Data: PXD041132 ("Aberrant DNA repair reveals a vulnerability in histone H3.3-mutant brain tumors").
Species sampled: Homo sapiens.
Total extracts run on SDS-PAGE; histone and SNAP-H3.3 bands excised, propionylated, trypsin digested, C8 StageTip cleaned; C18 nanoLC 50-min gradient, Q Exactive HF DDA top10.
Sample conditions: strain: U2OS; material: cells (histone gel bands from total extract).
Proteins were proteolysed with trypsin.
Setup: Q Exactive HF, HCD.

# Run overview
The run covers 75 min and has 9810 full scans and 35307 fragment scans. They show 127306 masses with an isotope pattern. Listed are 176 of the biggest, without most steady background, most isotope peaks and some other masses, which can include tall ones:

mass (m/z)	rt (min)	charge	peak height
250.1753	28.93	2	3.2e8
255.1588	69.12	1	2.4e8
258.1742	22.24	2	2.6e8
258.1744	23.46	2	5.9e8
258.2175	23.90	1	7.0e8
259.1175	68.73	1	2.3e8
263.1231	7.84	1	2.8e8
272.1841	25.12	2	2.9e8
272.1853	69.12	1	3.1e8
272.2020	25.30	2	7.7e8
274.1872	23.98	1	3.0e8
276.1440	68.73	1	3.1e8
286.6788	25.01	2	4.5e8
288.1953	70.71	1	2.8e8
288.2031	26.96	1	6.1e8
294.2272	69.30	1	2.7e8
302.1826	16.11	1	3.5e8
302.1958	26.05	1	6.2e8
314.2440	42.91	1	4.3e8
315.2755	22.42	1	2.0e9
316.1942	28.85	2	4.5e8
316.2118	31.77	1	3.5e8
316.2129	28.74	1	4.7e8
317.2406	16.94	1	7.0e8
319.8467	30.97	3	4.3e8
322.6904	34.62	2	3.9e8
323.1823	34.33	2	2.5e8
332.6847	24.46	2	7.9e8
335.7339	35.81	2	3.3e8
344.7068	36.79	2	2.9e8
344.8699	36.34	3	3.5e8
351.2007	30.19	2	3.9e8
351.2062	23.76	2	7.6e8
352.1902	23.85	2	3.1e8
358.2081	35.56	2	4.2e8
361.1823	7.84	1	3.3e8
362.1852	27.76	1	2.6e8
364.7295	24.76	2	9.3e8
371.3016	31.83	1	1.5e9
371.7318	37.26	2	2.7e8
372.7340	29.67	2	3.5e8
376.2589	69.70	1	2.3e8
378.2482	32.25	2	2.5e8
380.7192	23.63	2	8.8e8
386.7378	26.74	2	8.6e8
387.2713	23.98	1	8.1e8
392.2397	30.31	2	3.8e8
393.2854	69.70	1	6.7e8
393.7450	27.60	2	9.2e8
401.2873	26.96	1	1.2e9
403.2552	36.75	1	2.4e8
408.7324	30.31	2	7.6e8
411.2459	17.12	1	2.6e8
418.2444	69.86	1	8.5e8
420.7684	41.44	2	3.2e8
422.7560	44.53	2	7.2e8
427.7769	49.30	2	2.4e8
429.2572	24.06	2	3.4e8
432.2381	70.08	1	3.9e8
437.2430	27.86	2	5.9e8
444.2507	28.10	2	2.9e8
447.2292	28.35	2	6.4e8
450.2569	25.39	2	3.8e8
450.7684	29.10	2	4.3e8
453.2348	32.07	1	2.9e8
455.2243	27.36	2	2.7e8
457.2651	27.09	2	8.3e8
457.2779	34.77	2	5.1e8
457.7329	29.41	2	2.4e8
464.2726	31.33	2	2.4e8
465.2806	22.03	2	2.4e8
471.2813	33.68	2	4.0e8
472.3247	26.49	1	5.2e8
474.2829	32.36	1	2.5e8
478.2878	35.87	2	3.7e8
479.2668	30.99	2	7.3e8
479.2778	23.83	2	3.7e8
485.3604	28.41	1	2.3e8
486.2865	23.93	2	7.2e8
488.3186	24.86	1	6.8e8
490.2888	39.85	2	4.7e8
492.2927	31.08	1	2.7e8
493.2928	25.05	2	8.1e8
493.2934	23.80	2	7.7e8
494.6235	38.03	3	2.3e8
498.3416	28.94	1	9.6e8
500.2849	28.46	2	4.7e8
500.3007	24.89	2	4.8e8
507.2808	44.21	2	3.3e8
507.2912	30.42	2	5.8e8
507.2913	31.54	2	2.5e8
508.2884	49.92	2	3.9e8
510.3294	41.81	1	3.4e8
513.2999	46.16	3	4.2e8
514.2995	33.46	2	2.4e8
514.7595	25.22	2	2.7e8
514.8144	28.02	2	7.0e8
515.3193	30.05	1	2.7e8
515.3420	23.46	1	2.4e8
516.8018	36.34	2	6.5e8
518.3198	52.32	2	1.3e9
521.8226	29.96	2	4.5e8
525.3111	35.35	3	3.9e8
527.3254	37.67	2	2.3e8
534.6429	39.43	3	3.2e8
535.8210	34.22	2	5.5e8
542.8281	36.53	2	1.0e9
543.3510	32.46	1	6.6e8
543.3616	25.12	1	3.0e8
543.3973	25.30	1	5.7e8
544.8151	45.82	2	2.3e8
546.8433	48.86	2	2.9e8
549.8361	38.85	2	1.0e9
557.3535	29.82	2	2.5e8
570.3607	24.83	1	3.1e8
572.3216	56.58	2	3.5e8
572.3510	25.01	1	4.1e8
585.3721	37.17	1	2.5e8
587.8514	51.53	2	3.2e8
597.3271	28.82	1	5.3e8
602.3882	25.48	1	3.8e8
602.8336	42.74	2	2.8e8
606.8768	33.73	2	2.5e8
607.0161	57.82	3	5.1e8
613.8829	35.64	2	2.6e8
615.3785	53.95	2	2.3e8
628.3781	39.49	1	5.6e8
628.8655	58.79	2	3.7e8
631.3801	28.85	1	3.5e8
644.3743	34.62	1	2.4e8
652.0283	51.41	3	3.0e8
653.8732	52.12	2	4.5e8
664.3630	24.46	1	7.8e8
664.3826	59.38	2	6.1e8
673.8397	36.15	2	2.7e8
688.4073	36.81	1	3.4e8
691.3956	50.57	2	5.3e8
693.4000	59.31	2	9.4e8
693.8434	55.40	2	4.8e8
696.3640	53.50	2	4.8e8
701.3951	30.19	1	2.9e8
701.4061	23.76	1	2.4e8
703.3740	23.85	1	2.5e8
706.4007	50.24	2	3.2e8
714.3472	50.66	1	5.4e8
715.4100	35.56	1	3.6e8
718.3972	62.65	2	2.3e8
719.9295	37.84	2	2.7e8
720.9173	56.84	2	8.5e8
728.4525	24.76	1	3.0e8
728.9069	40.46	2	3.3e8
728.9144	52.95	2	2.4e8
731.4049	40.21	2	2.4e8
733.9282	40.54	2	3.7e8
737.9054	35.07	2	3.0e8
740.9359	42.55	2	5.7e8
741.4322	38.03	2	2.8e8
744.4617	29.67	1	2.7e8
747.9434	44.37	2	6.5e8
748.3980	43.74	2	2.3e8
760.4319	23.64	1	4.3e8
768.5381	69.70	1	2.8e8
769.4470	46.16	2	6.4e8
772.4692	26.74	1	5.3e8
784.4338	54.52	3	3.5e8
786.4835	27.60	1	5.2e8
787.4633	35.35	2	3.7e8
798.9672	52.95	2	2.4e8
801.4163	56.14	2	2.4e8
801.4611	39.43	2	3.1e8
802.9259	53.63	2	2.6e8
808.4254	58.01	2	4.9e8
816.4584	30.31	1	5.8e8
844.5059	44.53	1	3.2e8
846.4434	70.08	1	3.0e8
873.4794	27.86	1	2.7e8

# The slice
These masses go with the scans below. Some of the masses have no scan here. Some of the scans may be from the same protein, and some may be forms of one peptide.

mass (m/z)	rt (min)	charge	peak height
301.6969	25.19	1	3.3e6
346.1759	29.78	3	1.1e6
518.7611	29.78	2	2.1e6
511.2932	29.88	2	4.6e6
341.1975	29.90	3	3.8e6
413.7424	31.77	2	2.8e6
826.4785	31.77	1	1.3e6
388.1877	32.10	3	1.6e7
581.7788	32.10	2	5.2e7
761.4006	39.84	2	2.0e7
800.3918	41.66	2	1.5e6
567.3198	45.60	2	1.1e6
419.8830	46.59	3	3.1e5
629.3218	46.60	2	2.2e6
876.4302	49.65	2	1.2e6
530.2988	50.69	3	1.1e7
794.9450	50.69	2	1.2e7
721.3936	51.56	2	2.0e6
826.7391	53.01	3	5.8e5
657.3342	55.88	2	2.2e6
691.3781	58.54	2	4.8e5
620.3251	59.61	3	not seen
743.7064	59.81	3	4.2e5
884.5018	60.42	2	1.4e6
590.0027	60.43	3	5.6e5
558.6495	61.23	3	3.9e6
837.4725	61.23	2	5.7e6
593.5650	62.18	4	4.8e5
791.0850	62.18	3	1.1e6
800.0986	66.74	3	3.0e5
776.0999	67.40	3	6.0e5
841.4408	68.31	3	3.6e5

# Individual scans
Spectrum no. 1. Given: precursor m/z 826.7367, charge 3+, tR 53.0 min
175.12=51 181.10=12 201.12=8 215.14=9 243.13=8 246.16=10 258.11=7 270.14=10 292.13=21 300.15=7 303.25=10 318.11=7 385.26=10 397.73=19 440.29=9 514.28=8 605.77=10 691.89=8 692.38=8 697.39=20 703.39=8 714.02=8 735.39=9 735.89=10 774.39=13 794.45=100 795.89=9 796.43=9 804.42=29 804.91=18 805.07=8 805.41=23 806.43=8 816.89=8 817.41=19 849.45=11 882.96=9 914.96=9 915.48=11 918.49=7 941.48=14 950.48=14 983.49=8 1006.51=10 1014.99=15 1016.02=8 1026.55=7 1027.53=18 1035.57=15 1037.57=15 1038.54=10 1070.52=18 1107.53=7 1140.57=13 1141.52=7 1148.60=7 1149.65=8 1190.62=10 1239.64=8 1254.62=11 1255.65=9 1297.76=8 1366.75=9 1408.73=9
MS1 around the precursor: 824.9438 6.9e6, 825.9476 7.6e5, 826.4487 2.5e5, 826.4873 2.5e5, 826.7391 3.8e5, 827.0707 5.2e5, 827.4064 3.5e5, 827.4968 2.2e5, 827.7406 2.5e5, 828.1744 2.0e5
Peak assignments: y1 +R at 175.12, y3 +PI at 385.26, y6 +PTN at 697.39, y7 +P at 794.45, y7++ at 397.73, y8 +M[+15.9949] at 941.48, y9 +E at 1070.52, y10 +K[+56.0262] at 1254.62, y11++ +K at 691.89, y12++ +S at 735.39, y14++ +DI at 849.45, y15++ +M at 914.96, y16++ +A at 950.48, y17++ +E at 1014.99, y12-CH4SO++ at 703.39, y15-CH4SO++ at 882.96, y16-CH4SO++ at 918.49, y17-NH3++ at 1006.51, AMD internal at 318.11, y12++ isotope at 735.89
Call: SAYQEAMDISKK[+56.0262]EM[+15.9949]PPTNPIR, 0.75; or SAYQEAMDISK[+56.0262]KEM[+15.9949]PPTNPIR, 0.15
The site of the modification is ambiguous.
Protein: 14-3-3 protein sigma (SFN, P31947)

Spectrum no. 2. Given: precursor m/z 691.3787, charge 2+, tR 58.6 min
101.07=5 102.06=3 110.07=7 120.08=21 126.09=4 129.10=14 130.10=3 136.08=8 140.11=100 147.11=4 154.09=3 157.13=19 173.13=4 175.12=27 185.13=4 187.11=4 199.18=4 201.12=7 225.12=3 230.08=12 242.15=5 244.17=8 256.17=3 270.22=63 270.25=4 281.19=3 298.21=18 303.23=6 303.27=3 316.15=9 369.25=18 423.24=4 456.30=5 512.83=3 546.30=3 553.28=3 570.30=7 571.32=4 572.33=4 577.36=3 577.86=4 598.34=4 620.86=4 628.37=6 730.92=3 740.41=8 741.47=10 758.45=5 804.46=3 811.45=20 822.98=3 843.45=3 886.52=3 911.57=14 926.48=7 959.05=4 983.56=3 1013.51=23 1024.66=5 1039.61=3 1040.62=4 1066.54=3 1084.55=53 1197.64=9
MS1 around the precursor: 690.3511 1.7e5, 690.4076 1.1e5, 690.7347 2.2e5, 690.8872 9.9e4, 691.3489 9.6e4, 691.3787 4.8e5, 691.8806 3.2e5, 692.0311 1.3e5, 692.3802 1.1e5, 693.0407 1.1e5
Peak assignments: y1 +R at 175.12, y3 +FT at 423.24, y4 +F at 570.30, y6 +GI at 740.41, y7 +A at 811.45, y8 +D at 926.48, y9 +S at 1013.51, y10 +A at 1084.55, y11 +L at 1197.64, b2 +K[+56.0262]L at 298.21, b3 +A at 369.25, b5 +SD at 571.32, y4-NH3 at 553.28, y10-H2O at 1066.54, b2-NH3 at 281.19, a1 at 157.13, a2 at 270.22, LA internal at 185.13, AGI internal at 242.15, imm. F at 120.08
Call: K[+56.0262]LASDAGIFFTR, 0.85; or [+56.0262]-KLASDAGIFFTR, 0.05
The site of the modification is ambiguous.
Protein: Endophilin-B2 (SH3GLB2, Q9NR46)

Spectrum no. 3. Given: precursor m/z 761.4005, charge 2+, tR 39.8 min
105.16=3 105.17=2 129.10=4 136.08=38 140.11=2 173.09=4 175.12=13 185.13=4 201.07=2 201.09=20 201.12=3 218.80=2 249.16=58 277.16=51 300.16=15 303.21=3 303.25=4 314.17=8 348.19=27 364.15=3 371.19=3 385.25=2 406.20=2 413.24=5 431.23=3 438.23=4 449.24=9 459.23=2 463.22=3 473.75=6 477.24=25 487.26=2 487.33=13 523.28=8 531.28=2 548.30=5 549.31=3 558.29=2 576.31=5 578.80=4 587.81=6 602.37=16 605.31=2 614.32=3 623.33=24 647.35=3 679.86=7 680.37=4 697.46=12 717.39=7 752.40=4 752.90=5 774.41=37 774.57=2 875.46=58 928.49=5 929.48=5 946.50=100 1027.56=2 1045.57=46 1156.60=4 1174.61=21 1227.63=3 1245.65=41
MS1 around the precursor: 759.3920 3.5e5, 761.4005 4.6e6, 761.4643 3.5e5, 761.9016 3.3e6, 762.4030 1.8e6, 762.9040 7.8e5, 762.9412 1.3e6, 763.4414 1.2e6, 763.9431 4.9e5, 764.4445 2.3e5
Peak assignments: y1 +R at 175.12, y2 +K at 303.21, y3 +K[+56.0262] at 487.33, y4 +D at 602.37, y5 +D at 717.39, y6 +G at 774.41, y7 +T at 875.46, y7++ at 438.23, y8 +A at 946.50, y8++ at 473.75, y9 +V at 1045.57, y9++ at 523.28, y10 +E at 1174.61, y10++ at 587.81, y11 +A at 1245.65, y11++ at 623.33, y12++ +L at 679.86, b2 +YL at 277.16, b3 +A at 348.19, b4 +E at 477.24, b5 +V at 576.31, b6 +A at 647.35, y8-H2O at 928.49, y8-NH3 at 929.48, y9-H2O at 1027.56, y10-H2O at 1156.60, y10-H2O++ at 578.80, y11-H2O at 1227.63, y11-H2O++ at 614.32, b4-H2O at 459.23, b5-H2O at 558.29, a2 at 249.16, a4 at 449.24, p-H2O++ at 752.40, p-NH3++ at 752.90, AT internal at 173.09, LA internal at 185.13, AE internal at 201.09, DK[+56.0262] internal at 300.16, LAE internal at 314.17, AEVA internal at 371.19, LAEV internal at 413.24, imm. Y at 136.08
Call: YLAEVATGDDK[+56.0262]KR, 0.75; or YLAEVATGDDKK[+56.0262]R, 0.10
The site of the modification is ambiguous.
Protein: 14-3-3 protein sigma (SFN, P31947)

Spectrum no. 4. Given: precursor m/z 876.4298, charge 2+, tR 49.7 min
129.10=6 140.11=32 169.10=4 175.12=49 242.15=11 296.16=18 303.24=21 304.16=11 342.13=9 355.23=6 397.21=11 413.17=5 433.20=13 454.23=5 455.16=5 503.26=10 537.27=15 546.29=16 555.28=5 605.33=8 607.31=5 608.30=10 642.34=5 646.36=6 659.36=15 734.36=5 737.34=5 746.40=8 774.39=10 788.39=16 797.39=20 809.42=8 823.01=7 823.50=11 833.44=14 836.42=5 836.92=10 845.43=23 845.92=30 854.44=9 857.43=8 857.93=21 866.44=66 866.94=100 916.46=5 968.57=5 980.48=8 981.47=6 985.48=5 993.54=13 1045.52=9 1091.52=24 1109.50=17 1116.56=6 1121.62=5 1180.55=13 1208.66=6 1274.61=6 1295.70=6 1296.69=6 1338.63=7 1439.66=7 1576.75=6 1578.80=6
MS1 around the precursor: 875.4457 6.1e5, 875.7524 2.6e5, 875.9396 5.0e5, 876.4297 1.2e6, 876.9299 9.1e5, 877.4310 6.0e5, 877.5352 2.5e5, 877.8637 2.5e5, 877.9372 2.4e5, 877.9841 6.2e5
Peak assignments: y1 +R at 175.12, y2 +E at 304.16, y3 +E at 433.20, y4 +L at 546.29, y5 +I at 659.36, y6 +S at 746.40, y7 +S at 833.44, y8 +M[+15.9949] at 980.48, y9 +E at 1109.50, y10 +A at 1180.55, y12 +GT at 1338.63, y13 +T at 1439.66, y5-NH3 at 642.34, y9-CH4SO at 1045.52, y9-H2O at 1091.52, y10-CH4SO at 1116.56, b2-NH3 at 296.16, b3-NH3 at 397.21, b4-NH3 at 454.23, b5-NH3 at 555.28
Call: QK[+56.0262]TGTAEM[+15.9949]SSILEER, 0.90
Protein: ATP synthase F(1) complex subunit alpha, mitochondrial (ATP5F1A, P25705)

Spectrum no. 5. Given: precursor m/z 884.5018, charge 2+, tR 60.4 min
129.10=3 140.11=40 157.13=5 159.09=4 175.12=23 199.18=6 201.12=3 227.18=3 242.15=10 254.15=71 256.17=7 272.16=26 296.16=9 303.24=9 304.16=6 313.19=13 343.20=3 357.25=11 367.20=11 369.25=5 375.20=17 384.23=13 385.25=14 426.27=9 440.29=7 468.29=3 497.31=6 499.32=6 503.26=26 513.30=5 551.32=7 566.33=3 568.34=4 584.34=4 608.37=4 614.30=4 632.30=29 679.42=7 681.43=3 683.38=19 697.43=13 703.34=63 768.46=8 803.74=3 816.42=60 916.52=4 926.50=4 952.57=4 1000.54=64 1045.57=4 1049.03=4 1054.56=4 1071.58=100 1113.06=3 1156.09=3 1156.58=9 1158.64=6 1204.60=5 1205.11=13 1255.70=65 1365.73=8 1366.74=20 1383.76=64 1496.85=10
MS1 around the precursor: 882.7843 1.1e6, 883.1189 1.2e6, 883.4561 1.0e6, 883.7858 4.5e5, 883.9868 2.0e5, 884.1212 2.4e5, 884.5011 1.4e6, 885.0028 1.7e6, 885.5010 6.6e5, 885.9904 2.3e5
Peak assignments: y1 +R at 175.12, y2 +E at 304.16, y3 +A at 375.20, y4 +Q at 503.26, y5 +E at 632.30, y6 +A at 703.34, y7 +L at 816.42, y8 +K[+56.0262] at 1000.54, y9 +A at 1071.58, y10 +K[+56.0262] at 1255.70, y11 +Q at 1383.76, y12 +I at 1496.85, b3 +ASL at 272.16, b4 +I at 385.25, b5 +Q at 513.30, b6 +K[+56.0262] at 697.43, b7 +A at 768.46, y5-H2O at 614.30, y9-NH3 at 1054.56, y11-NH3 at 1366.74, y11-H2O++ at 683.38, b3-H2O at 254.15, b6-H2O at 679.42, b8-NH3++ at 468.29, a4 at 357.25, LI-CO internal at 199.18, SL internal at 201.12, LI internal at 227.18, IQ internal at 242.15, K[+56.0262]A internal at 256.17, QK[+56.0262] internal at 313.19, AK[+56.0262]L internal at 369.25, QK[+56.0262]A internal at 384.23, IQK[+56.0262] internal at 426.27, K[+56.0262]AK[+56.0262] internal at 440.29, IQK[+56.0262]A internal at 497.31, QK[+56.0262]AK[+56.0262] internal at 568.34
Call: ASLIQK[+56.0262]AK[+56.0262]LAEQAER, 0.90
Protein: 14-3-3 protein sigma (SFN, P31947)

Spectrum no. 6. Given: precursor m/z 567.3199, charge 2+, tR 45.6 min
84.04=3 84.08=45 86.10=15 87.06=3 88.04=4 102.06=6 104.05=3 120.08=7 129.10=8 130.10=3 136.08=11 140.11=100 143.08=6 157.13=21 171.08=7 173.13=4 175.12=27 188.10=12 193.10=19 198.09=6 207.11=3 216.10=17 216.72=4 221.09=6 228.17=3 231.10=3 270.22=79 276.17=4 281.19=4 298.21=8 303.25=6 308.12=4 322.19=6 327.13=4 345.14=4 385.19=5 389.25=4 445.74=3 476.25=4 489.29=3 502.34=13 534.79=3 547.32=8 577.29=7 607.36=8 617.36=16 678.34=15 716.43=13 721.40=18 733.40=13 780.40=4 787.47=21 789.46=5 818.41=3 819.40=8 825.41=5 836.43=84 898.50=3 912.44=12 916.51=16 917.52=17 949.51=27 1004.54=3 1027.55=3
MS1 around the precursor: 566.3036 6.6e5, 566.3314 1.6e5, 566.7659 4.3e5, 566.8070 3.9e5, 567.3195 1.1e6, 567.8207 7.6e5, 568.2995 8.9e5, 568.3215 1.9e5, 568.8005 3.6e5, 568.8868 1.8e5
Peak assignments: y1 +R at 175.12, y2 +F at 322.19, y4 +TK[+56.0262] at 607.36, y5 +N at 721.40, y6 +D at 836.43, y7 +L at 949.51, b2 +K[+56.0262]L at 298.21, y3-NH3 at 489.29, y6-H2O at 818.41, y6-NH3 at 819.40, b2-NH3 at 281.19, a1 at 157.13, a2 at 270.22, imm. L/I at 86.10, imm. N at 87.06, imm. D at 88.04, imm. F at 120.08
Call: K[+56.0262]LDNTK[+56.0262]FR, 0.85; or [+56.0262]-KLDNTK[+56.0262]FR, 0.05
The site of the modification is ambiguous.
Protein: Serine/arginine-rich splicing factor 1 (SRSF1, Q07955)

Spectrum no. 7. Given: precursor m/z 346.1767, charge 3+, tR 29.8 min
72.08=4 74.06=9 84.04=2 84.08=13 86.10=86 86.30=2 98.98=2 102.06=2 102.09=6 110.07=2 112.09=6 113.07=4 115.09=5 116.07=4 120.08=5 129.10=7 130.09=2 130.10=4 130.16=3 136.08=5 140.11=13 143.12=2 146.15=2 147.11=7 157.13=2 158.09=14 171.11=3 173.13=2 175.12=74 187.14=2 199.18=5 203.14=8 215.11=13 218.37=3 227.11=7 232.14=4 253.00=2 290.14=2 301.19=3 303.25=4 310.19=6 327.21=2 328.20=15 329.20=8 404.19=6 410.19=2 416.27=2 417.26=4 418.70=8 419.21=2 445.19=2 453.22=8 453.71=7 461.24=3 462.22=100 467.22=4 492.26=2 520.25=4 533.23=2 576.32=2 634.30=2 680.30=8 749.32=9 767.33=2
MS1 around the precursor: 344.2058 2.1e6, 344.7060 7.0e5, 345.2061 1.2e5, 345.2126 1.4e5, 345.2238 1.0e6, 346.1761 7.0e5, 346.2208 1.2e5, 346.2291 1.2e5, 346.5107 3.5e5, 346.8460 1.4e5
Peak assignments: y1 +R at 175.12, y2 +D at 290.14, y3 +N at 404.19, y4 +E at 533.23, y5 +F at 680.30, y6++ +R at 418.70, y7++ +S at 462.22, y1-NH3 at 158.09, y6-NH3++ at 410.19, y7-H2O++ at 453.22, y7-NH3++ at 453.71, a2 at 173.13, SRFE internal at 520.25, imm. E-H2O at 84.04, imm. L/I at 86.10, imm. E at 102.06, imm. R-NH3 at 112.09, imm. F at 120.08
Call: LSRFENDR, 0.99
Protein: AP-1 complex subunit mu-1 (AP1M1, Q9BXS5)

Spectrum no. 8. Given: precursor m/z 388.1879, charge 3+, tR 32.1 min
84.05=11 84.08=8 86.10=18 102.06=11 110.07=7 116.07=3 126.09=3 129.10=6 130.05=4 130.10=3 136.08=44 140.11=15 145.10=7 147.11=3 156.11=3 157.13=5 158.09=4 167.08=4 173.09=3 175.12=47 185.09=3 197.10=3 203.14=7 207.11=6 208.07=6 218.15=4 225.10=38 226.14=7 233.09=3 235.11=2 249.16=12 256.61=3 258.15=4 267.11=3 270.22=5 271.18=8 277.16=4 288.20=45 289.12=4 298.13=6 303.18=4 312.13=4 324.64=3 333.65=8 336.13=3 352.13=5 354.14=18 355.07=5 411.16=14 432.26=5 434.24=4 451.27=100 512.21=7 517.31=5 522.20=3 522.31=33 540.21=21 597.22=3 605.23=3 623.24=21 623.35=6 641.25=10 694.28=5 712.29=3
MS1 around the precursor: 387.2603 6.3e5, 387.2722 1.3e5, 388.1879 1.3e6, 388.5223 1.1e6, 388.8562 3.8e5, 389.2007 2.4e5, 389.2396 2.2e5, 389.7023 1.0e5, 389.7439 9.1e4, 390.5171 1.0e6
Peak assignments: y1 +R at 175.12, y2 +I at 288.20, y3 +Y at 451.27, y3++ at 226.14, y4 +A at 522.31, y5 +T at 623.35, b2 +SH at 225.10, b3 +E at 354.14, b4 +G at 411.16, b5 +E at 540.21, b6 +T at 641.25, b7 +A at 712.29, y1-NH3 at 158.09, y2-NH3 at 271.18, y3-NH3 at 434.24, y5-H2O++ at 303.18, b3-H2O at 336.13, b5-H2O at 522.20, b6-H2O at 623.24, b6-H2O++ at 312.13, b7-H2O at 694.28, a2 at 197.10, a5 at 512.21, TA-CO internal at 145.10, TA internal at 173.09, AY-CO internal at 207.11, AY internal at 235.11, YI-CO internal at 249.16, HE internal at 267.11, YI internal at 277.16, imm. E-H2O at 84.05, imm. L/I at 86.10, imm. E at 102.06, imm. H at 110.07, imm. Y at 136.08
Call: SHEGETAYIR, 0.99
Protein: Serine/arginine-rich splicing factor 1 (SRSF1, Q07955)

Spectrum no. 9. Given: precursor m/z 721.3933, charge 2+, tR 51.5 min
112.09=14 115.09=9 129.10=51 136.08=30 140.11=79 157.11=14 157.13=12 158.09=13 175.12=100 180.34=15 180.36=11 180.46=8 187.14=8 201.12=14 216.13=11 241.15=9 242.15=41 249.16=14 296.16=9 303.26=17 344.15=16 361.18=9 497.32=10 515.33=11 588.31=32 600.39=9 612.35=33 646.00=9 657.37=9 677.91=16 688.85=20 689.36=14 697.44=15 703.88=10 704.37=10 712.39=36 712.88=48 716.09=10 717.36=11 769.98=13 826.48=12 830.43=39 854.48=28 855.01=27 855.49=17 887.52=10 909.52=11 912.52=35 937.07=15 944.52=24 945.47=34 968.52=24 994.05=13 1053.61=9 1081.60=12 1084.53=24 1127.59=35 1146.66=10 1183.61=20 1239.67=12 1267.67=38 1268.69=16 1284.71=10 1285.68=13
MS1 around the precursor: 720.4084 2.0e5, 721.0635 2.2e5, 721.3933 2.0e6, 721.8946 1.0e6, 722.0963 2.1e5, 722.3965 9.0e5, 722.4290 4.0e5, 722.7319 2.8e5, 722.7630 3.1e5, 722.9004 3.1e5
Peak assignments: y1 +R at 175.12, y3 +GE at 361.18, y5 +NL at 588.31, y6 +E at 717.36, y7 +L at 830.43, y8 +D at 945.47, y11++ +IVR at 657.37, b3 +GAI at 242.15, b5 +VR at 497.32, b6 +D at 612.35, b8 +LE at 854.48, b9 +N at 968.52, b10 +L at 1081.60, b12 +GE at 1267.67, y1-H2O at 157.11, y1-NH3 at 158.09, y3-NH3 at 344.15, y9-NH3 at 1084.53, y10-NH3 at 1183.61, a8 at 826.48, a10 at 1053.61, a12 at 1239.67, p-H2O++ at 712.39, p-NH3++ at 712.88, imm. R-NH3 at 112.09
Call: GAIVRDLENLGER, 0.99
Protein: Small ribosomal subunit protein bS6m (MRPS6, P82932)

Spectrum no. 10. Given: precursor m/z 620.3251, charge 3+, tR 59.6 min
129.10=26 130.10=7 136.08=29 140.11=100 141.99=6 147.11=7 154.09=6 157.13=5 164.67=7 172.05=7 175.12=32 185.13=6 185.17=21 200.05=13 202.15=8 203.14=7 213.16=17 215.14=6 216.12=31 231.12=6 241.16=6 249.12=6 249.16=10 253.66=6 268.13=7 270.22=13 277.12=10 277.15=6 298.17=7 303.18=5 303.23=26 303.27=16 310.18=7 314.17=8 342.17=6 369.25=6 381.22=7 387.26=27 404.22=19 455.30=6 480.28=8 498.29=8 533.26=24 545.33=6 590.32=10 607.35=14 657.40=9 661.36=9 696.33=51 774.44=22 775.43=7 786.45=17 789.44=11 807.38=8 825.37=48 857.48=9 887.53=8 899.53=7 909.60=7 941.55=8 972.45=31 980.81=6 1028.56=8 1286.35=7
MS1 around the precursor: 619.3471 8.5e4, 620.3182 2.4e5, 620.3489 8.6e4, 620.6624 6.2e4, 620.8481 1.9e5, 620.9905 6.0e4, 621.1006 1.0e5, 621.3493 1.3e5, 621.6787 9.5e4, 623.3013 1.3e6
Peak assignments: y1 +R at 175.12, y2 +Q at 303.18, y3 +T at 404.22, y4 +E at 533.26, y5 +Y at 696.33, y6 +E at 825.37, y7 +F at 972.45, b2 +LY at 277.15, b4 +EK[+56.0262] at 590.32, b5 +K[+56.0262] at 774.44, b6 +I at 887.53, a2 at 249.16, EK[+56.0262]K[+56.0262]-H2O internal at 480.28, EK[+56.0262]K[+56.0262] internal at 498.29, YEK[+56.0262]K[+56.0262] internal at 661.36, imm. Y at 136.08
Call: LYEK[+56.0262]K[+56.0262]IFEYETQR, 0.90
Protein: Emerin (EMD, P50402)

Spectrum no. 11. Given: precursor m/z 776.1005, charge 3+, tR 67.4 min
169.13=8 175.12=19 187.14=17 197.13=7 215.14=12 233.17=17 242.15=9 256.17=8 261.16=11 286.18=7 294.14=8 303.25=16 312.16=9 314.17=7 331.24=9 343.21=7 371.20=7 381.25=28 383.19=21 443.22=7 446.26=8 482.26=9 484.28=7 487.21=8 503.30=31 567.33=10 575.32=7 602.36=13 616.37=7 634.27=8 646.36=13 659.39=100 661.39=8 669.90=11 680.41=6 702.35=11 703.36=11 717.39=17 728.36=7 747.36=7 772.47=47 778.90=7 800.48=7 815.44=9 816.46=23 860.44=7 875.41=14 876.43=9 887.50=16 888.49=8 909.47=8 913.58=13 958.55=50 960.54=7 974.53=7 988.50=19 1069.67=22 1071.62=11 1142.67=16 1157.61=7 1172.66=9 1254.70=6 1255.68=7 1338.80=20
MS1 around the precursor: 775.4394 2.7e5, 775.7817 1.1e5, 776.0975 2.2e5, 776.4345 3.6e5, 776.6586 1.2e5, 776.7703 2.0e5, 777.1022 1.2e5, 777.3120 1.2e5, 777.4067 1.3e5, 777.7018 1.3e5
Peak assignments: y1 +R at 175.12, y4 +GK[+56.0262]S at 503.30, y5 +V at 602.36, y6 +G at 659.39, y7 +I at 772.47, y8 +W at 958.55, y9 +K[+56.0262] at 1142.67, y11 +PV at 1338.80, y11++ at 669.90, b2 +FI at 261.16, b5 +EDE at 634.27, b6 +L at 747.36, b7 +Q at 875.41, b8 +I at 988.50, y11-NH3++ at 661.39, y16-NH3++ at 960.54, a2 at 233.17, PV-CO internal at 169.13, PV internal at 197.13, LQ internal at 242.15, PVK[+56.0262] internal at 381.25, PVK[+56.0262]W internal at 567.33
Call: FIEDELQIPVK[+56.0262]WIGVGK[+56.0262]SR, 0.90
Protein: Adenylosuccinate synthetase isozyme 2 (ADSS2, P30520)

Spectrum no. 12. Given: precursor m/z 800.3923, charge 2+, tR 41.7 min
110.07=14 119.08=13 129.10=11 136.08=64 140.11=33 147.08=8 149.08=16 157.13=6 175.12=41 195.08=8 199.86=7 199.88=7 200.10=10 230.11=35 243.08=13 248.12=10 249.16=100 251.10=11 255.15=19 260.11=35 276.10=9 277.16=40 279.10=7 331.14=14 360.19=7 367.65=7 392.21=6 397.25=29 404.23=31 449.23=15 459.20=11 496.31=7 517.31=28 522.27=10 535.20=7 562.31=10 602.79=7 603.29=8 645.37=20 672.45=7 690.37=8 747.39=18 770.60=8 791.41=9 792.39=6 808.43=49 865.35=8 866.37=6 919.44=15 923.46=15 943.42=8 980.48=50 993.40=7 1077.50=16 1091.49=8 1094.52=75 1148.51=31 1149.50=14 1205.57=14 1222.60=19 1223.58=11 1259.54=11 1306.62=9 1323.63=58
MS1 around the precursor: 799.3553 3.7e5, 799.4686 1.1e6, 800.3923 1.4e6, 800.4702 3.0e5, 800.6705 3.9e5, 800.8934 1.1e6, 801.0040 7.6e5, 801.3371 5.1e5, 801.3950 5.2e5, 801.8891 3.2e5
Peak assignments: y1 +Q at 147.08, y2 +T at 248.12, y3 +R at 404.23, y4 +L at 517.31, y5 +Q at 645.37, y6 +Y at 808.43, y7 +D at 923.46, y8 +G at 980.48, y9 +N at 1094.52, y10 +Q at 1222.60, y11 +T at 1323.63, b2 +YI at 277.16, y2-H2O at 230.11, y6-NH3 at 791.41, y9-NH3 at 1077.50, y10-NH3 at 1205.57, y10-H2O++ at 602.79, y11-NH3 at 1306.62, b3-H2O at 360.19, b5-NH3 at 603.29, a2 at 249.16, DY-CO internal at 251.10, DY internal at 279.10, imm. Y at 136.08
Call: YITQNGDYQLRTQ, 0.99
Protein: AP-1 complex subunit mu-1 (AP1M1, Q9BXS5)

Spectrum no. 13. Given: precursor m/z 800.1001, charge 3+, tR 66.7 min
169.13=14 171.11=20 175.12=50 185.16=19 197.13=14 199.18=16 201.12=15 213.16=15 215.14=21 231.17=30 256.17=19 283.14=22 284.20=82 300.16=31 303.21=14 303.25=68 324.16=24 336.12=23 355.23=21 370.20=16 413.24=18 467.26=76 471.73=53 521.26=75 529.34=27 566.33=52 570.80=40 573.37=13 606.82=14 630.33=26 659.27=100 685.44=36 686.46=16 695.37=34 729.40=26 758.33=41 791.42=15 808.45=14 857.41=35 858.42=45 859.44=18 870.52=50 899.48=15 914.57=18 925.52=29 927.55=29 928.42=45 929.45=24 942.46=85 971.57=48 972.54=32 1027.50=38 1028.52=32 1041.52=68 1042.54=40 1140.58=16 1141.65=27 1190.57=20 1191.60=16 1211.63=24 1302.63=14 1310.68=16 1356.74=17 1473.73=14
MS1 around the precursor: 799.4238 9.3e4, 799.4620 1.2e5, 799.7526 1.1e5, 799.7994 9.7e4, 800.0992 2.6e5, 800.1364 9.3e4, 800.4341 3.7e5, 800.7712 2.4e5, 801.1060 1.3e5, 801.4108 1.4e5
Peak assignments: y2 +LV at 231.17, y8 at 925.52, b2 +VK[+56.0262] at 284.20, b8 at 942.46, b8++ at 471.73, b9 +V at 1041.52, b9++ at 521.26, b10 +V at 1140.58, b10++ at 570.80, b11 +A at 1211.63, b12 +V at 1310.68, y2-H2O at 213.16, y15-NH3++ at 859.44, PNA internal at 283.14, PPE internal at 324.16, GYD internal at 336.12, AK[+56.0262]V internal at 355.23, K[+56.0262]VE internal at 413.24, PNAK[+56.0262] internal at 467.26, PNAK[+56.0262]V internal at 566.33, PPEGYD internal at 659.27, PNAK[+56.0262]VE internal at 695.37
Call: VK[+56.0262]PPEGYDVVAVYPNAK[+56.0262]VELV, 0.35; or something else, 0.65
Protein: PDZ and LIM domain protein 4 (PDLIM4, P50479), if the peptide is right

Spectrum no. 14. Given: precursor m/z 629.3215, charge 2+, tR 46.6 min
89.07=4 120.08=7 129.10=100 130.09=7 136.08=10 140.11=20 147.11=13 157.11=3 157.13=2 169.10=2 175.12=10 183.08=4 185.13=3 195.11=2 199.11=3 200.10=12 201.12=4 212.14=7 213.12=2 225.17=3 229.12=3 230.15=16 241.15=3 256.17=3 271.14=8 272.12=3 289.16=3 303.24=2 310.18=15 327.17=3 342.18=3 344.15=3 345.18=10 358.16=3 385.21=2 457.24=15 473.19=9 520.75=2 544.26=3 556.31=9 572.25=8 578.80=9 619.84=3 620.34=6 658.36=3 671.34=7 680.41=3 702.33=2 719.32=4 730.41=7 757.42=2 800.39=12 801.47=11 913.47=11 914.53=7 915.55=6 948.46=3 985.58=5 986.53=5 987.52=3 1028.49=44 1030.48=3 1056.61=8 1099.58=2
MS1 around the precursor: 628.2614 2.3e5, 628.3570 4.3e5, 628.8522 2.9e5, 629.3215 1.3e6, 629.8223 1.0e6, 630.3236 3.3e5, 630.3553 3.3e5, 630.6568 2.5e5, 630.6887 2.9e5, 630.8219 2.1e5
Peak assignments: y1 +K at 147.11, y2 +Y at 310.18, y3 +F at 457.24, y4 +V at 556.31, y5 +D at 671.34, y6 +E at 800.39, y7 +I at 913.47, y8 +D at 1028.49, y9++ +K at 578.80, b2 +TK at 230.15, b3 +D at 345.18, b6 +IED at 702.33, y1-H2O at 129.10, y1-NH3 at 130.09, b2-H2O at 212.14, b2-NH3 at 213.12, b3-H2O at 327.17, EDV internal at 344.15, DIE internal at 358.16, DIED internal at 473.19, imm. F at 120.08, imm. Y at 136.08
Call: TKDIEDVFYK, 0.99
Protein: Serine/arginine-rich splicing factor 1 (SRSF1, Q07955)

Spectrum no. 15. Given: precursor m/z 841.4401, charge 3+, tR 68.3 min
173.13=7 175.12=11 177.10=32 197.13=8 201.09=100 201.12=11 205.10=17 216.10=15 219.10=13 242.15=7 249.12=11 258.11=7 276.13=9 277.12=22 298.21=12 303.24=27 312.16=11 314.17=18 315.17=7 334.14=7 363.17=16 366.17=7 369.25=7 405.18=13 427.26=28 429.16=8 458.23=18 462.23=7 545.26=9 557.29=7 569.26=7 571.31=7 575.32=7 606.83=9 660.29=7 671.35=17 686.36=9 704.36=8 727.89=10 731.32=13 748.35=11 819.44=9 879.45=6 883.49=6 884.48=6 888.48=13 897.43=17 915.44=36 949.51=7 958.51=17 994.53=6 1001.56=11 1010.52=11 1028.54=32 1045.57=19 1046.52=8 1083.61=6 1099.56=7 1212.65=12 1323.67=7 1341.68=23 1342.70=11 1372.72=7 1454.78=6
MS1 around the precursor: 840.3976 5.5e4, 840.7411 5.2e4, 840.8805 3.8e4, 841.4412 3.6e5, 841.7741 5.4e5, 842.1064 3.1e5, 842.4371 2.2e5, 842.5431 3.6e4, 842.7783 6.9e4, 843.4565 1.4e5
Peak assignments: y2 +EA at 219.10, y3 +F at 366.17, b2 +IS at 201.12, b4 +EQ at 458.23, b5 +S at 545.26, b6 +D at 660.29, b7 +A at 731.32, b8 +K[+56.0262] at 915.44, b9 +L at 1028.54, b10 +K[+56.0262] at 1212.65, b10++ at 606.83, b11 +E at 1341.68, b11++ at 671.35, b12 +I at 1454.78, b12++ at 727.89, b16++ at 958.51, y2-H2O at 201.09, y4-H2O at 405.18, b3-H2O at 312.16, b8-H2O at 897.43, b9-H2O at 1010.52, b11-H2O at 1323.67, b14-NH3++ at 819.44, b16-H2O++ at 949.51, a2 at 173.13, GF-CO internal at 177.10, GF internal at 205.10, QS internal at 216.10, LAG internal at 242.15, FE-CO internal at 249.12, EQ internal at 258.11, AGF internal at 276.13, FE internal at 277.12, K[+56.0262]L internal at 298.21, K[+56.0262]E internal at 314.17, VTN internal at 315.17, GFE internal at 334.14, TNF internal at 363.17, AK[+56.0262]L internal at 369.25, LK[+56.0262]E internal at 427.26, VTNF internal at 462.23
Call: ISEQSDAK[+56.0262]LK[+56.0262]EIVTNFLAGFEA, 0.90
Protein: ATP synthase F(1) complex subunit alpha, mitochondrial (ATP5F1A, P25705)

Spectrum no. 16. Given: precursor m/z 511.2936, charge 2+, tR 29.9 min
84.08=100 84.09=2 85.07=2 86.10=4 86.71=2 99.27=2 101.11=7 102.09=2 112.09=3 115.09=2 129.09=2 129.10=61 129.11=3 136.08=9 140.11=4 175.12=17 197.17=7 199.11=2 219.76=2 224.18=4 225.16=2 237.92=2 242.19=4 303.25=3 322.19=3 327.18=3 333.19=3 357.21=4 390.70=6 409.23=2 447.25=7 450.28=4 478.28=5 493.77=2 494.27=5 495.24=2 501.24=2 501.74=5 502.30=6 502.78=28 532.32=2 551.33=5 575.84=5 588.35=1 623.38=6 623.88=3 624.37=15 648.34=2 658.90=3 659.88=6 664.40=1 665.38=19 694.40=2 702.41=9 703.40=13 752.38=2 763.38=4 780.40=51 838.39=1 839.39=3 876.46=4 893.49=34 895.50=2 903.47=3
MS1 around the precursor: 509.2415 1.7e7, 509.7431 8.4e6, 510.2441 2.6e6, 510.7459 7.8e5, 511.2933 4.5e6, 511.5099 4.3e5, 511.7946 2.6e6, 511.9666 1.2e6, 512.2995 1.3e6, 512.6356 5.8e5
Peak assignments: y1 +R at 175.12, y2 +F at 322.19, y3 +K at 450.28, y4 +T at 551.33, y5 +N at 665.38, y5++ at 333.19, y6 +D at 780.40, y6++ at 390.70, y7 +L at 893.49, y7++ at 447.25, b2 +KL at 242.19, b3 +D at 357.21, y5-NH3 at 648.34, y6-NH3 at 763.38, y7-NH3 at 876.46, b2-H2O at 224.18, b2-NH3 at 225.16, a1 at 101.11, p-NH3++ at 502.78, imm. K-NH3 at 84.08, imm. L/I at 86.10, imm. R-NH3 at 112.09, imm. R at 129.11
Call: KLDNTKFR, 0.99
Protein: Serine/arginine-rich splicing factor 1 (SRSF1, Q07955)

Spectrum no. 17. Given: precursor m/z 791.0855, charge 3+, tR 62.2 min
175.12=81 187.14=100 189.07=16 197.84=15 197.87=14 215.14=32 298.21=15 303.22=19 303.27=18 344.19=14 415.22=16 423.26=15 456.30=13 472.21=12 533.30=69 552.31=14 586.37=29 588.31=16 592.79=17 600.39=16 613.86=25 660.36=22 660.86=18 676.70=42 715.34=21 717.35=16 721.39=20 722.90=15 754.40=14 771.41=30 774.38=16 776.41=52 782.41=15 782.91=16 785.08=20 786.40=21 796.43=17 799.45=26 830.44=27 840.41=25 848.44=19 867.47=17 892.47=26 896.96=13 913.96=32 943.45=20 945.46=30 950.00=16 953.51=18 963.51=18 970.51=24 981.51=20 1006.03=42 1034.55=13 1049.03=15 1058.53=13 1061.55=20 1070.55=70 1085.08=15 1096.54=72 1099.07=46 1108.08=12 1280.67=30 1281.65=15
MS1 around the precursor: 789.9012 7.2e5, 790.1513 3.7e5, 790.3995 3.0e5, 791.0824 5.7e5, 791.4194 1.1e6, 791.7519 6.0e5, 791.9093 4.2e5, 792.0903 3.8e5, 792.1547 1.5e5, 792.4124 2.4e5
Against scan 9, this peptide measures about 929.46 Da heavier. The peaks in common include scan 9's y1, y5, y6, y7 and y8.
Peak assignments: y1 +R at 175.12, y5 at 588.31, y6 +E at 717.35, y7 +L at 830.44, y8 +D at 945.46, y13++ at 721.39, y14++ +R at 799.45, y18+++ at 676.70, b2 +TI at 215.14, b3 +E at 344.19, b4 +A at 415.22, b7 +LMD at 774.38, b10 +RGA at 1058.53, b14++ at 771.41, b16++ +LE at 892.47, b18++ +NL at 1006.03, b19++ +G at 1034.55, b20++ +E at 1099.07, y15-NH3++ at 848.44, y16-NH3++ at 913.96, y17-NH3++ at 970.51, y19-NH3++ at 1070.55, a2 at 187.14, p-H2O+++ at 785.08
Call: TIEALMDRGAIVRDLENLGER, 0.99
Protein: Small ribosomal subunit protein bS6m (MRPS6, P82932)

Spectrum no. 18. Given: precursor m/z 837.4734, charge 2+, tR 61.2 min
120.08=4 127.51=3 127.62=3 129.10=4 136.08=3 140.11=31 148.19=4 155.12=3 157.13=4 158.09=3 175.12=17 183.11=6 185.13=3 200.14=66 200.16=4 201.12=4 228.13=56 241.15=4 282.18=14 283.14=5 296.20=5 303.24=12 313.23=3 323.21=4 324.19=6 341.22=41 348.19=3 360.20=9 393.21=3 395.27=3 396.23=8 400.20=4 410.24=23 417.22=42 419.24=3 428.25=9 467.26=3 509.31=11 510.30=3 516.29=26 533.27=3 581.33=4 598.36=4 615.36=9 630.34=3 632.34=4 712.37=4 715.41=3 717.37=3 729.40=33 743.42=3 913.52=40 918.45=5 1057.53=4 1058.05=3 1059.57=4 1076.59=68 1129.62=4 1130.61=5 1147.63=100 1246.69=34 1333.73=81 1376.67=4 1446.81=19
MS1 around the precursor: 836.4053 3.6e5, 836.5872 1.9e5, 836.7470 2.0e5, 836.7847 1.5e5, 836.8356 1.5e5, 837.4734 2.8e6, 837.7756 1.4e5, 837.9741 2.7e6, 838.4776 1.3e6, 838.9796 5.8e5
Peak assignments: y1 +R at 175.12, y3 +GQ at 360.20, y4 +G at 417.22, y5 +V at 516.29, y6 +V at 615.36, y7 +N at 729.40, y8 +K[+56.0262] at 913.52, y9 +Y at 1076.59, y10 +A at 1147.63, y11 +V at 1246.69, y12 +S at 1333.73, y13 +L at 1446.81, b2 +NL at 228.13, b3 +L at 341.22, b4 +S at 428.25, b6 +VA at 598.36, y1-NH3 at 158.09, y4-NH3 at 400.20, y7-NH3 at 712.37, b3-H2O at 323.21, b3-NH3 at 324.19, b4-H2O at 410.24, b5-H2O at 509.31, b6-NH3 at 581.33, b7-H2O at 743.42, a2 at 200.14, a3 at 313.23, LS-H2O internal at 183.11, LS internal at 201.12, YK[+56.0262] internal at 348.19, AYK[+56.0262]N internal at 533.27, imm. Y at 136.08
Call: NLLSVAYK[+56.0262]NVVGGQR, 0.90
Protein: 14-3-3 protein sigma (SFN, P31947)

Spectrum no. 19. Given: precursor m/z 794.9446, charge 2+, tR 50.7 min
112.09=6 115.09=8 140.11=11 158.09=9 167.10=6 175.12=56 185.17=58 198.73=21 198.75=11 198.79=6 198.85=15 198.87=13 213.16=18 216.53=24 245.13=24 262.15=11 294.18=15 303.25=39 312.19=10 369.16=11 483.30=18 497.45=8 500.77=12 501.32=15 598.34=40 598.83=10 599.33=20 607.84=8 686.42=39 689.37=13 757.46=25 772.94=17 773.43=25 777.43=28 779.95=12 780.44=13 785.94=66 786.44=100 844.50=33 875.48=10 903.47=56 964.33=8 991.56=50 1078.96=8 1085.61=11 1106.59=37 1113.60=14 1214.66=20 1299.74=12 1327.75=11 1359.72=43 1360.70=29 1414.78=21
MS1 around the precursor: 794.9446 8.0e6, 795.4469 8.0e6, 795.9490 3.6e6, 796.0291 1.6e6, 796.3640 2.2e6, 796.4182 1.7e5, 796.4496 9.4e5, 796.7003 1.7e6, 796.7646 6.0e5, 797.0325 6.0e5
Peak assignments: y1 +R at 175.12, y2 +S at 262.15, y6 at 686.42, y7 +A at 757.46, y8 +S at 844.50, y9 +F at 991.56, y10 +D at 1106.59, b2 +LV at 213.16, b5 +GGR at 483.30, b6 +D at 598.34, b9 +FSA at 903.47, b10++ +P at 500.77, b11 +L at 1113.60, b12 +T at 1214.66, b12++ at 607.84, b13 +I at 1327.75, b14 +S at 1414.78, y1-NH3 at 158.09, y2-NH3 at 245.13, y13-NH3 at 1359.72, b12-H2O++ at 598.83, b12-NH3++ at 599.33, a2 at 185.17, a9 at 875.48, a11 at 1085.61, p-H2O++ at 785.94, p-NH3++ at 786.44, PLT-H2O internal at 294.18, PLT internal at 312.19, imm. R-NH3 at 112.09
Call: LVGGRDFSAPLTISR, 0.99
Protein: PDZ and LIM domain protein 4 (PDLIM4, P50479)

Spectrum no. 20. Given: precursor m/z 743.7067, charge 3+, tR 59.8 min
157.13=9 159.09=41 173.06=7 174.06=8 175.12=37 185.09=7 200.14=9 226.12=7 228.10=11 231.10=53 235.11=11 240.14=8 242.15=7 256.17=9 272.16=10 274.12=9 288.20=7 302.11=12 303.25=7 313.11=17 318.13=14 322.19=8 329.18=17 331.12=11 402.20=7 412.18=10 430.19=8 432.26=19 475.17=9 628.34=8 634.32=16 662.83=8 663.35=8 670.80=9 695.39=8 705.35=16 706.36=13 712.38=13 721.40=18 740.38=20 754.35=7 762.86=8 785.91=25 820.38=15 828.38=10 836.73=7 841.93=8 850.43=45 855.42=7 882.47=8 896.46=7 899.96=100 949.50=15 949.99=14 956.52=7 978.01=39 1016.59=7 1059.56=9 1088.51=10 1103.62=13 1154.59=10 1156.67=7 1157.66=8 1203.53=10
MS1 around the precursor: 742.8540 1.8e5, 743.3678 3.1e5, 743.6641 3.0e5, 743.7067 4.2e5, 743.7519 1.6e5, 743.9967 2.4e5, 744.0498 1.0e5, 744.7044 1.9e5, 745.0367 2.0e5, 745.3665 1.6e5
Peak assignments: y1 +R at 175.12, y6 at 740.38, y10++ at 662.83, y11++ +V at 712.38, y12++ +F at 785.91, y13++ +E at 850.43, y14++ +V at 899.96, y15++ +V at 949.50, y16++ +G at 978.01, b2 +DG at 173.06, b4 +TG at 331.12, b5 +V at 430.19, y13-NH3++ at 841.93, b4-H2O at 313.11, b5-H2O at 412.18, a5 at 402.20, YA internal at 235.11, GVV internal at 256.17
Call: DGTGVVEFVRK[+56.0262]EDMTYAVR as its M+1 isotope, 0.90
Protein: Serine/arginine-rich splicing factor 1 (SRSF1, Q07955)

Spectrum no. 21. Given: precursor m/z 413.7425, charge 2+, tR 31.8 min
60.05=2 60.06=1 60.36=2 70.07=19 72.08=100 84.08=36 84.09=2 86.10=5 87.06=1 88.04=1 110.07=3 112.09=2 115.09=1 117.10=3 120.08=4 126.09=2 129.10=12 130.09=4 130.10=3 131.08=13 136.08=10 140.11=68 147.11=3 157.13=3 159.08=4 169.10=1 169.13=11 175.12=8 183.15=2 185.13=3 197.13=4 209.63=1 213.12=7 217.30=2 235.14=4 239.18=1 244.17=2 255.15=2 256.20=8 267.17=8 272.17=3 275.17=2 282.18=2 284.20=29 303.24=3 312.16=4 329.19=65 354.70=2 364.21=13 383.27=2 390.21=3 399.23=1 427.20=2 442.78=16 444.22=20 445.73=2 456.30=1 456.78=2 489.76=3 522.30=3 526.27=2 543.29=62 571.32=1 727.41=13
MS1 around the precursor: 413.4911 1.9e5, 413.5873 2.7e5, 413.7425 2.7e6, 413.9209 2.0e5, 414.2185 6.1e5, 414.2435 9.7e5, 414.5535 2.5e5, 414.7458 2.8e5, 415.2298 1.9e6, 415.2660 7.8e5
Peak assignments: y1 +R at 175.12, y2 +P at 272.17, y3 +G at 329.19, y4 +D at 444.22, y5 +V at 543.29, y6 +K[+56.0262] at 727.41, y6++ at 364.21, b2 +VK[+56.0262] at 284.20, b3 +V at 383.27, y2-NH3 at 255.15, y3-NH3 at 312.16, y4-NH3 at 427.20, y5-NH3 at 526.27, b2-NH3 at 267.17, a2 at 256.20, imm. P at 70.07, imm. V at 72.08, imm. D at 88.04, imm. R-NH3 at 112.09
Call: VK[+56.0262]VDGPR, 0.90
Protein: Serine/arginine-rich splicing factor 1 (SRSF1, Q07955)

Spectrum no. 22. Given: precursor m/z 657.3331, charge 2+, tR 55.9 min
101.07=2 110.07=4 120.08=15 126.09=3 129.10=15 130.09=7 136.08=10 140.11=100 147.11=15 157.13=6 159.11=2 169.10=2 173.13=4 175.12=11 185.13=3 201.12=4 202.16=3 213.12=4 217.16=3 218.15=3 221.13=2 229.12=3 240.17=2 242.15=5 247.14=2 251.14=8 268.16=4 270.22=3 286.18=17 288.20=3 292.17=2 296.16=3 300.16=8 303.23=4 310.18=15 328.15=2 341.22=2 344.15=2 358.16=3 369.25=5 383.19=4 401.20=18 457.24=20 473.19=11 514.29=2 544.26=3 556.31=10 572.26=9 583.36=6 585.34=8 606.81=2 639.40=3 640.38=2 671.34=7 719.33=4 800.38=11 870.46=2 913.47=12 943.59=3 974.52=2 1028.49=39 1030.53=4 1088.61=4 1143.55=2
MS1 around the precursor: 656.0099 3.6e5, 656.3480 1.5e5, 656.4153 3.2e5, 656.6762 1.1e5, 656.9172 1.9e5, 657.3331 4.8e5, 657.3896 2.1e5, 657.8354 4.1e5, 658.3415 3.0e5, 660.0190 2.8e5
Compared with scan 14, the neutral mass is about 56.02 Da heavier. Recurring here: scan 14's y1, y2, y3, y4, y5, y6, y7 and y8. Moved by the same mass, divided by the ion's charge: that scan's b2 to 286.18, b3 to 401.20, y9++ to 606.81.
Peak assignments: y1 +K at 147.11, y2 +Y at 310.18, y3 +F at 457.24, y4 +V at 556.31, y5 +D at 671.34, y6 +E at 800.38, y7 +I at 913.47, y8 +D at 1028.49, y9++ +K[+56.0262] at 606.81, b2 +TK[+56.0262] at 286.18, b3 +D at 401.20, b4 +I at 514.29, y1-H2O at 129.10, y1-NH3 at 130.09, y2-H2O at 292.17, b2-H2O at 268.16, b3-H2O at 383.19, DI-CO internal at 201.12, DI internal at 229.12, VF internal at 247.14, K[+56.0262]D internal at 300.16, EDV internal at 344.15, DIE internal at 358.16, DIED internal at 473.19, imm. F at 120.08, imm. Y at 136.08
Call: TK[+56.0262]DIEDVFYK, 0.90
Protein: Serine/arginine-rich splicing factor 1 (SRSF1, Q07955)

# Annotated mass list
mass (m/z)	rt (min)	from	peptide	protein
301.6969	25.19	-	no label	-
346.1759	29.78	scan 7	LSRFENDR	AP1M1
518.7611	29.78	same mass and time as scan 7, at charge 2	LSRFENDR	AP1M1
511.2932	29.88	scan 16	KLDNTKFR	SRSF1
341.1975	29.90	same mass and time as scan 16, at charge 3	KLDNTKFR	SRSF1
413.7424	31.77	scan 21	VK[+56.0262]VDGPR	SRSF1
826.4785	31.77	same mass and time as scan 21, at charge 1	VK[+56.0262]VDGPR	SRSF1
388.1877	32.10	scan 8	SHEGETAYIR	SRSF1
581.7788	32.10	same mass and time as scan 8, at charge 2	SHEGETAYIR	SRSF1
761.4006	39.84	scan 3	YLAEVATGDDK[+56.0262]KR (site uncertain)	SFN
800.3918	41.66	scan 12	YITQNGDYQLRTQ	AP1M1
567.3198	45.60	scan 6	K[+56.0262]LDNTK[+56.0262]FR (site uncertain)	SRSF1
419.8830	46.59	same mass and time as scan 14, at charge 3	TKDIEDVFYK	SRSF1
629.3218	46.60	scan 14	TKDIEDVFYK	SRSF1
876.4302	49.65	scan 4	QK[+56.0262]TGTAEM[+15.9949]SSILEER	ATP5F1A
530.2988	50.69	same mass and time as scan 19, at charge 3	LVGGRDFSAPLTISR	PDLIM4
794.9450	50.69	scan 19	LVGGRDFSAPLTISR	PDLIM4
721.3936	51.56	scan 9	GAIVRDLENLGER	MRPS6
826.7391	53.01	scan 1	SAYQEAMDISKK[+56.0262]EM[+15.9949]PPTNPIR (site uncertain)	SFN
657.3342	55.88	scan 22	TK[+56.0262]DIEDVFYK	SRSF1
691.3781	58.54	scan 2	K[+56.0262]LASDAGIFFTR (site uncertain)	SH3GLB2
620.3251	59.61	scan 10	LYEK[+56.0262]K[+56.0262]IFEYETQR	EMD
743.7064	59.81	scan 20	DGTGVVEFVRK[+56.0262]EDMTYAVR as its M+1 isotope	SRSF1
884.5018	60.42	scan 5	ASLIQK[+56.0262]AK[+56.0262]LAEQAER	SFN
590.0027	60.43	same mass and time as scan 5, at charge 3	ASLIQK[+56.0262]AK[+56.0262]LAEQAER	SFN
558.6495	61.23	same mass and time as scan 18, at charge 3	NLLSVAYK[+56.0262]NVVGGQR	SFN
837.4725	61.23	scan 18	NLLSVAYK[+56.0262]NVVGGQR	SFN
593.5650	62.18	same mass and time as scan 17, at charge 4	TIEALMDRGAIVRDLENLGER	MRPS6
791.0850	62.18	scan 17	TIEALMDRGAIVRDLENLGER	MRPS6
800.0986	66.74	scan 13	VK[+56.0262]PPEGYDVVAVYPNAK[+56.0262]VELV (only a guess)	PDLIM4, if the peptide is right
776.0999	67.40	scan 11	FIEDELQIPVK[+56.0262]WIGVGK[+56.0262]SR	ADSS2
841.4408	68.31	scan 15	ISEQSDAK[+56.0262]LK[+56.0262]EIVTNFLAGFEA	ATP5F1A

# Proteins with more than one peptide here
- Scans 1, 3, 5 and 18: 4 peptides of 14-3-3 protein sigma (SFN, P31947). These scans cover residues 4-18, 42-56, 130-142 and 149-169 of its 248 residues.
- Scans 4 and 15: 2 peptides of ATP synthase F(1) complex subunit alpha, mitochondrial (ATP5F1A, P25705). These scans cover residues 44-58 and 532-553 of its 553 residues.
- Scans 6, 8, 14, 16, 20, 21 and 22: 5 peptides of Serine/arginine-rich splicing factor 1 (SRSF1, Q07955). These scans cover residues 29-38 and 155-198 of its 248 residues.
- Scans 7 and 12: 2 peptides of AP-1 complex subunit mu-1 (AP1M1, Q9BXS5). These scans cover residues 244-251 and 411-423 of its 423 residues.
- Scans 9 and 17: 2 peptides of Small ribosomal subunit protein bS6m (MRPS6, P82932). These scans cover residues 25-45 of its 125 residues.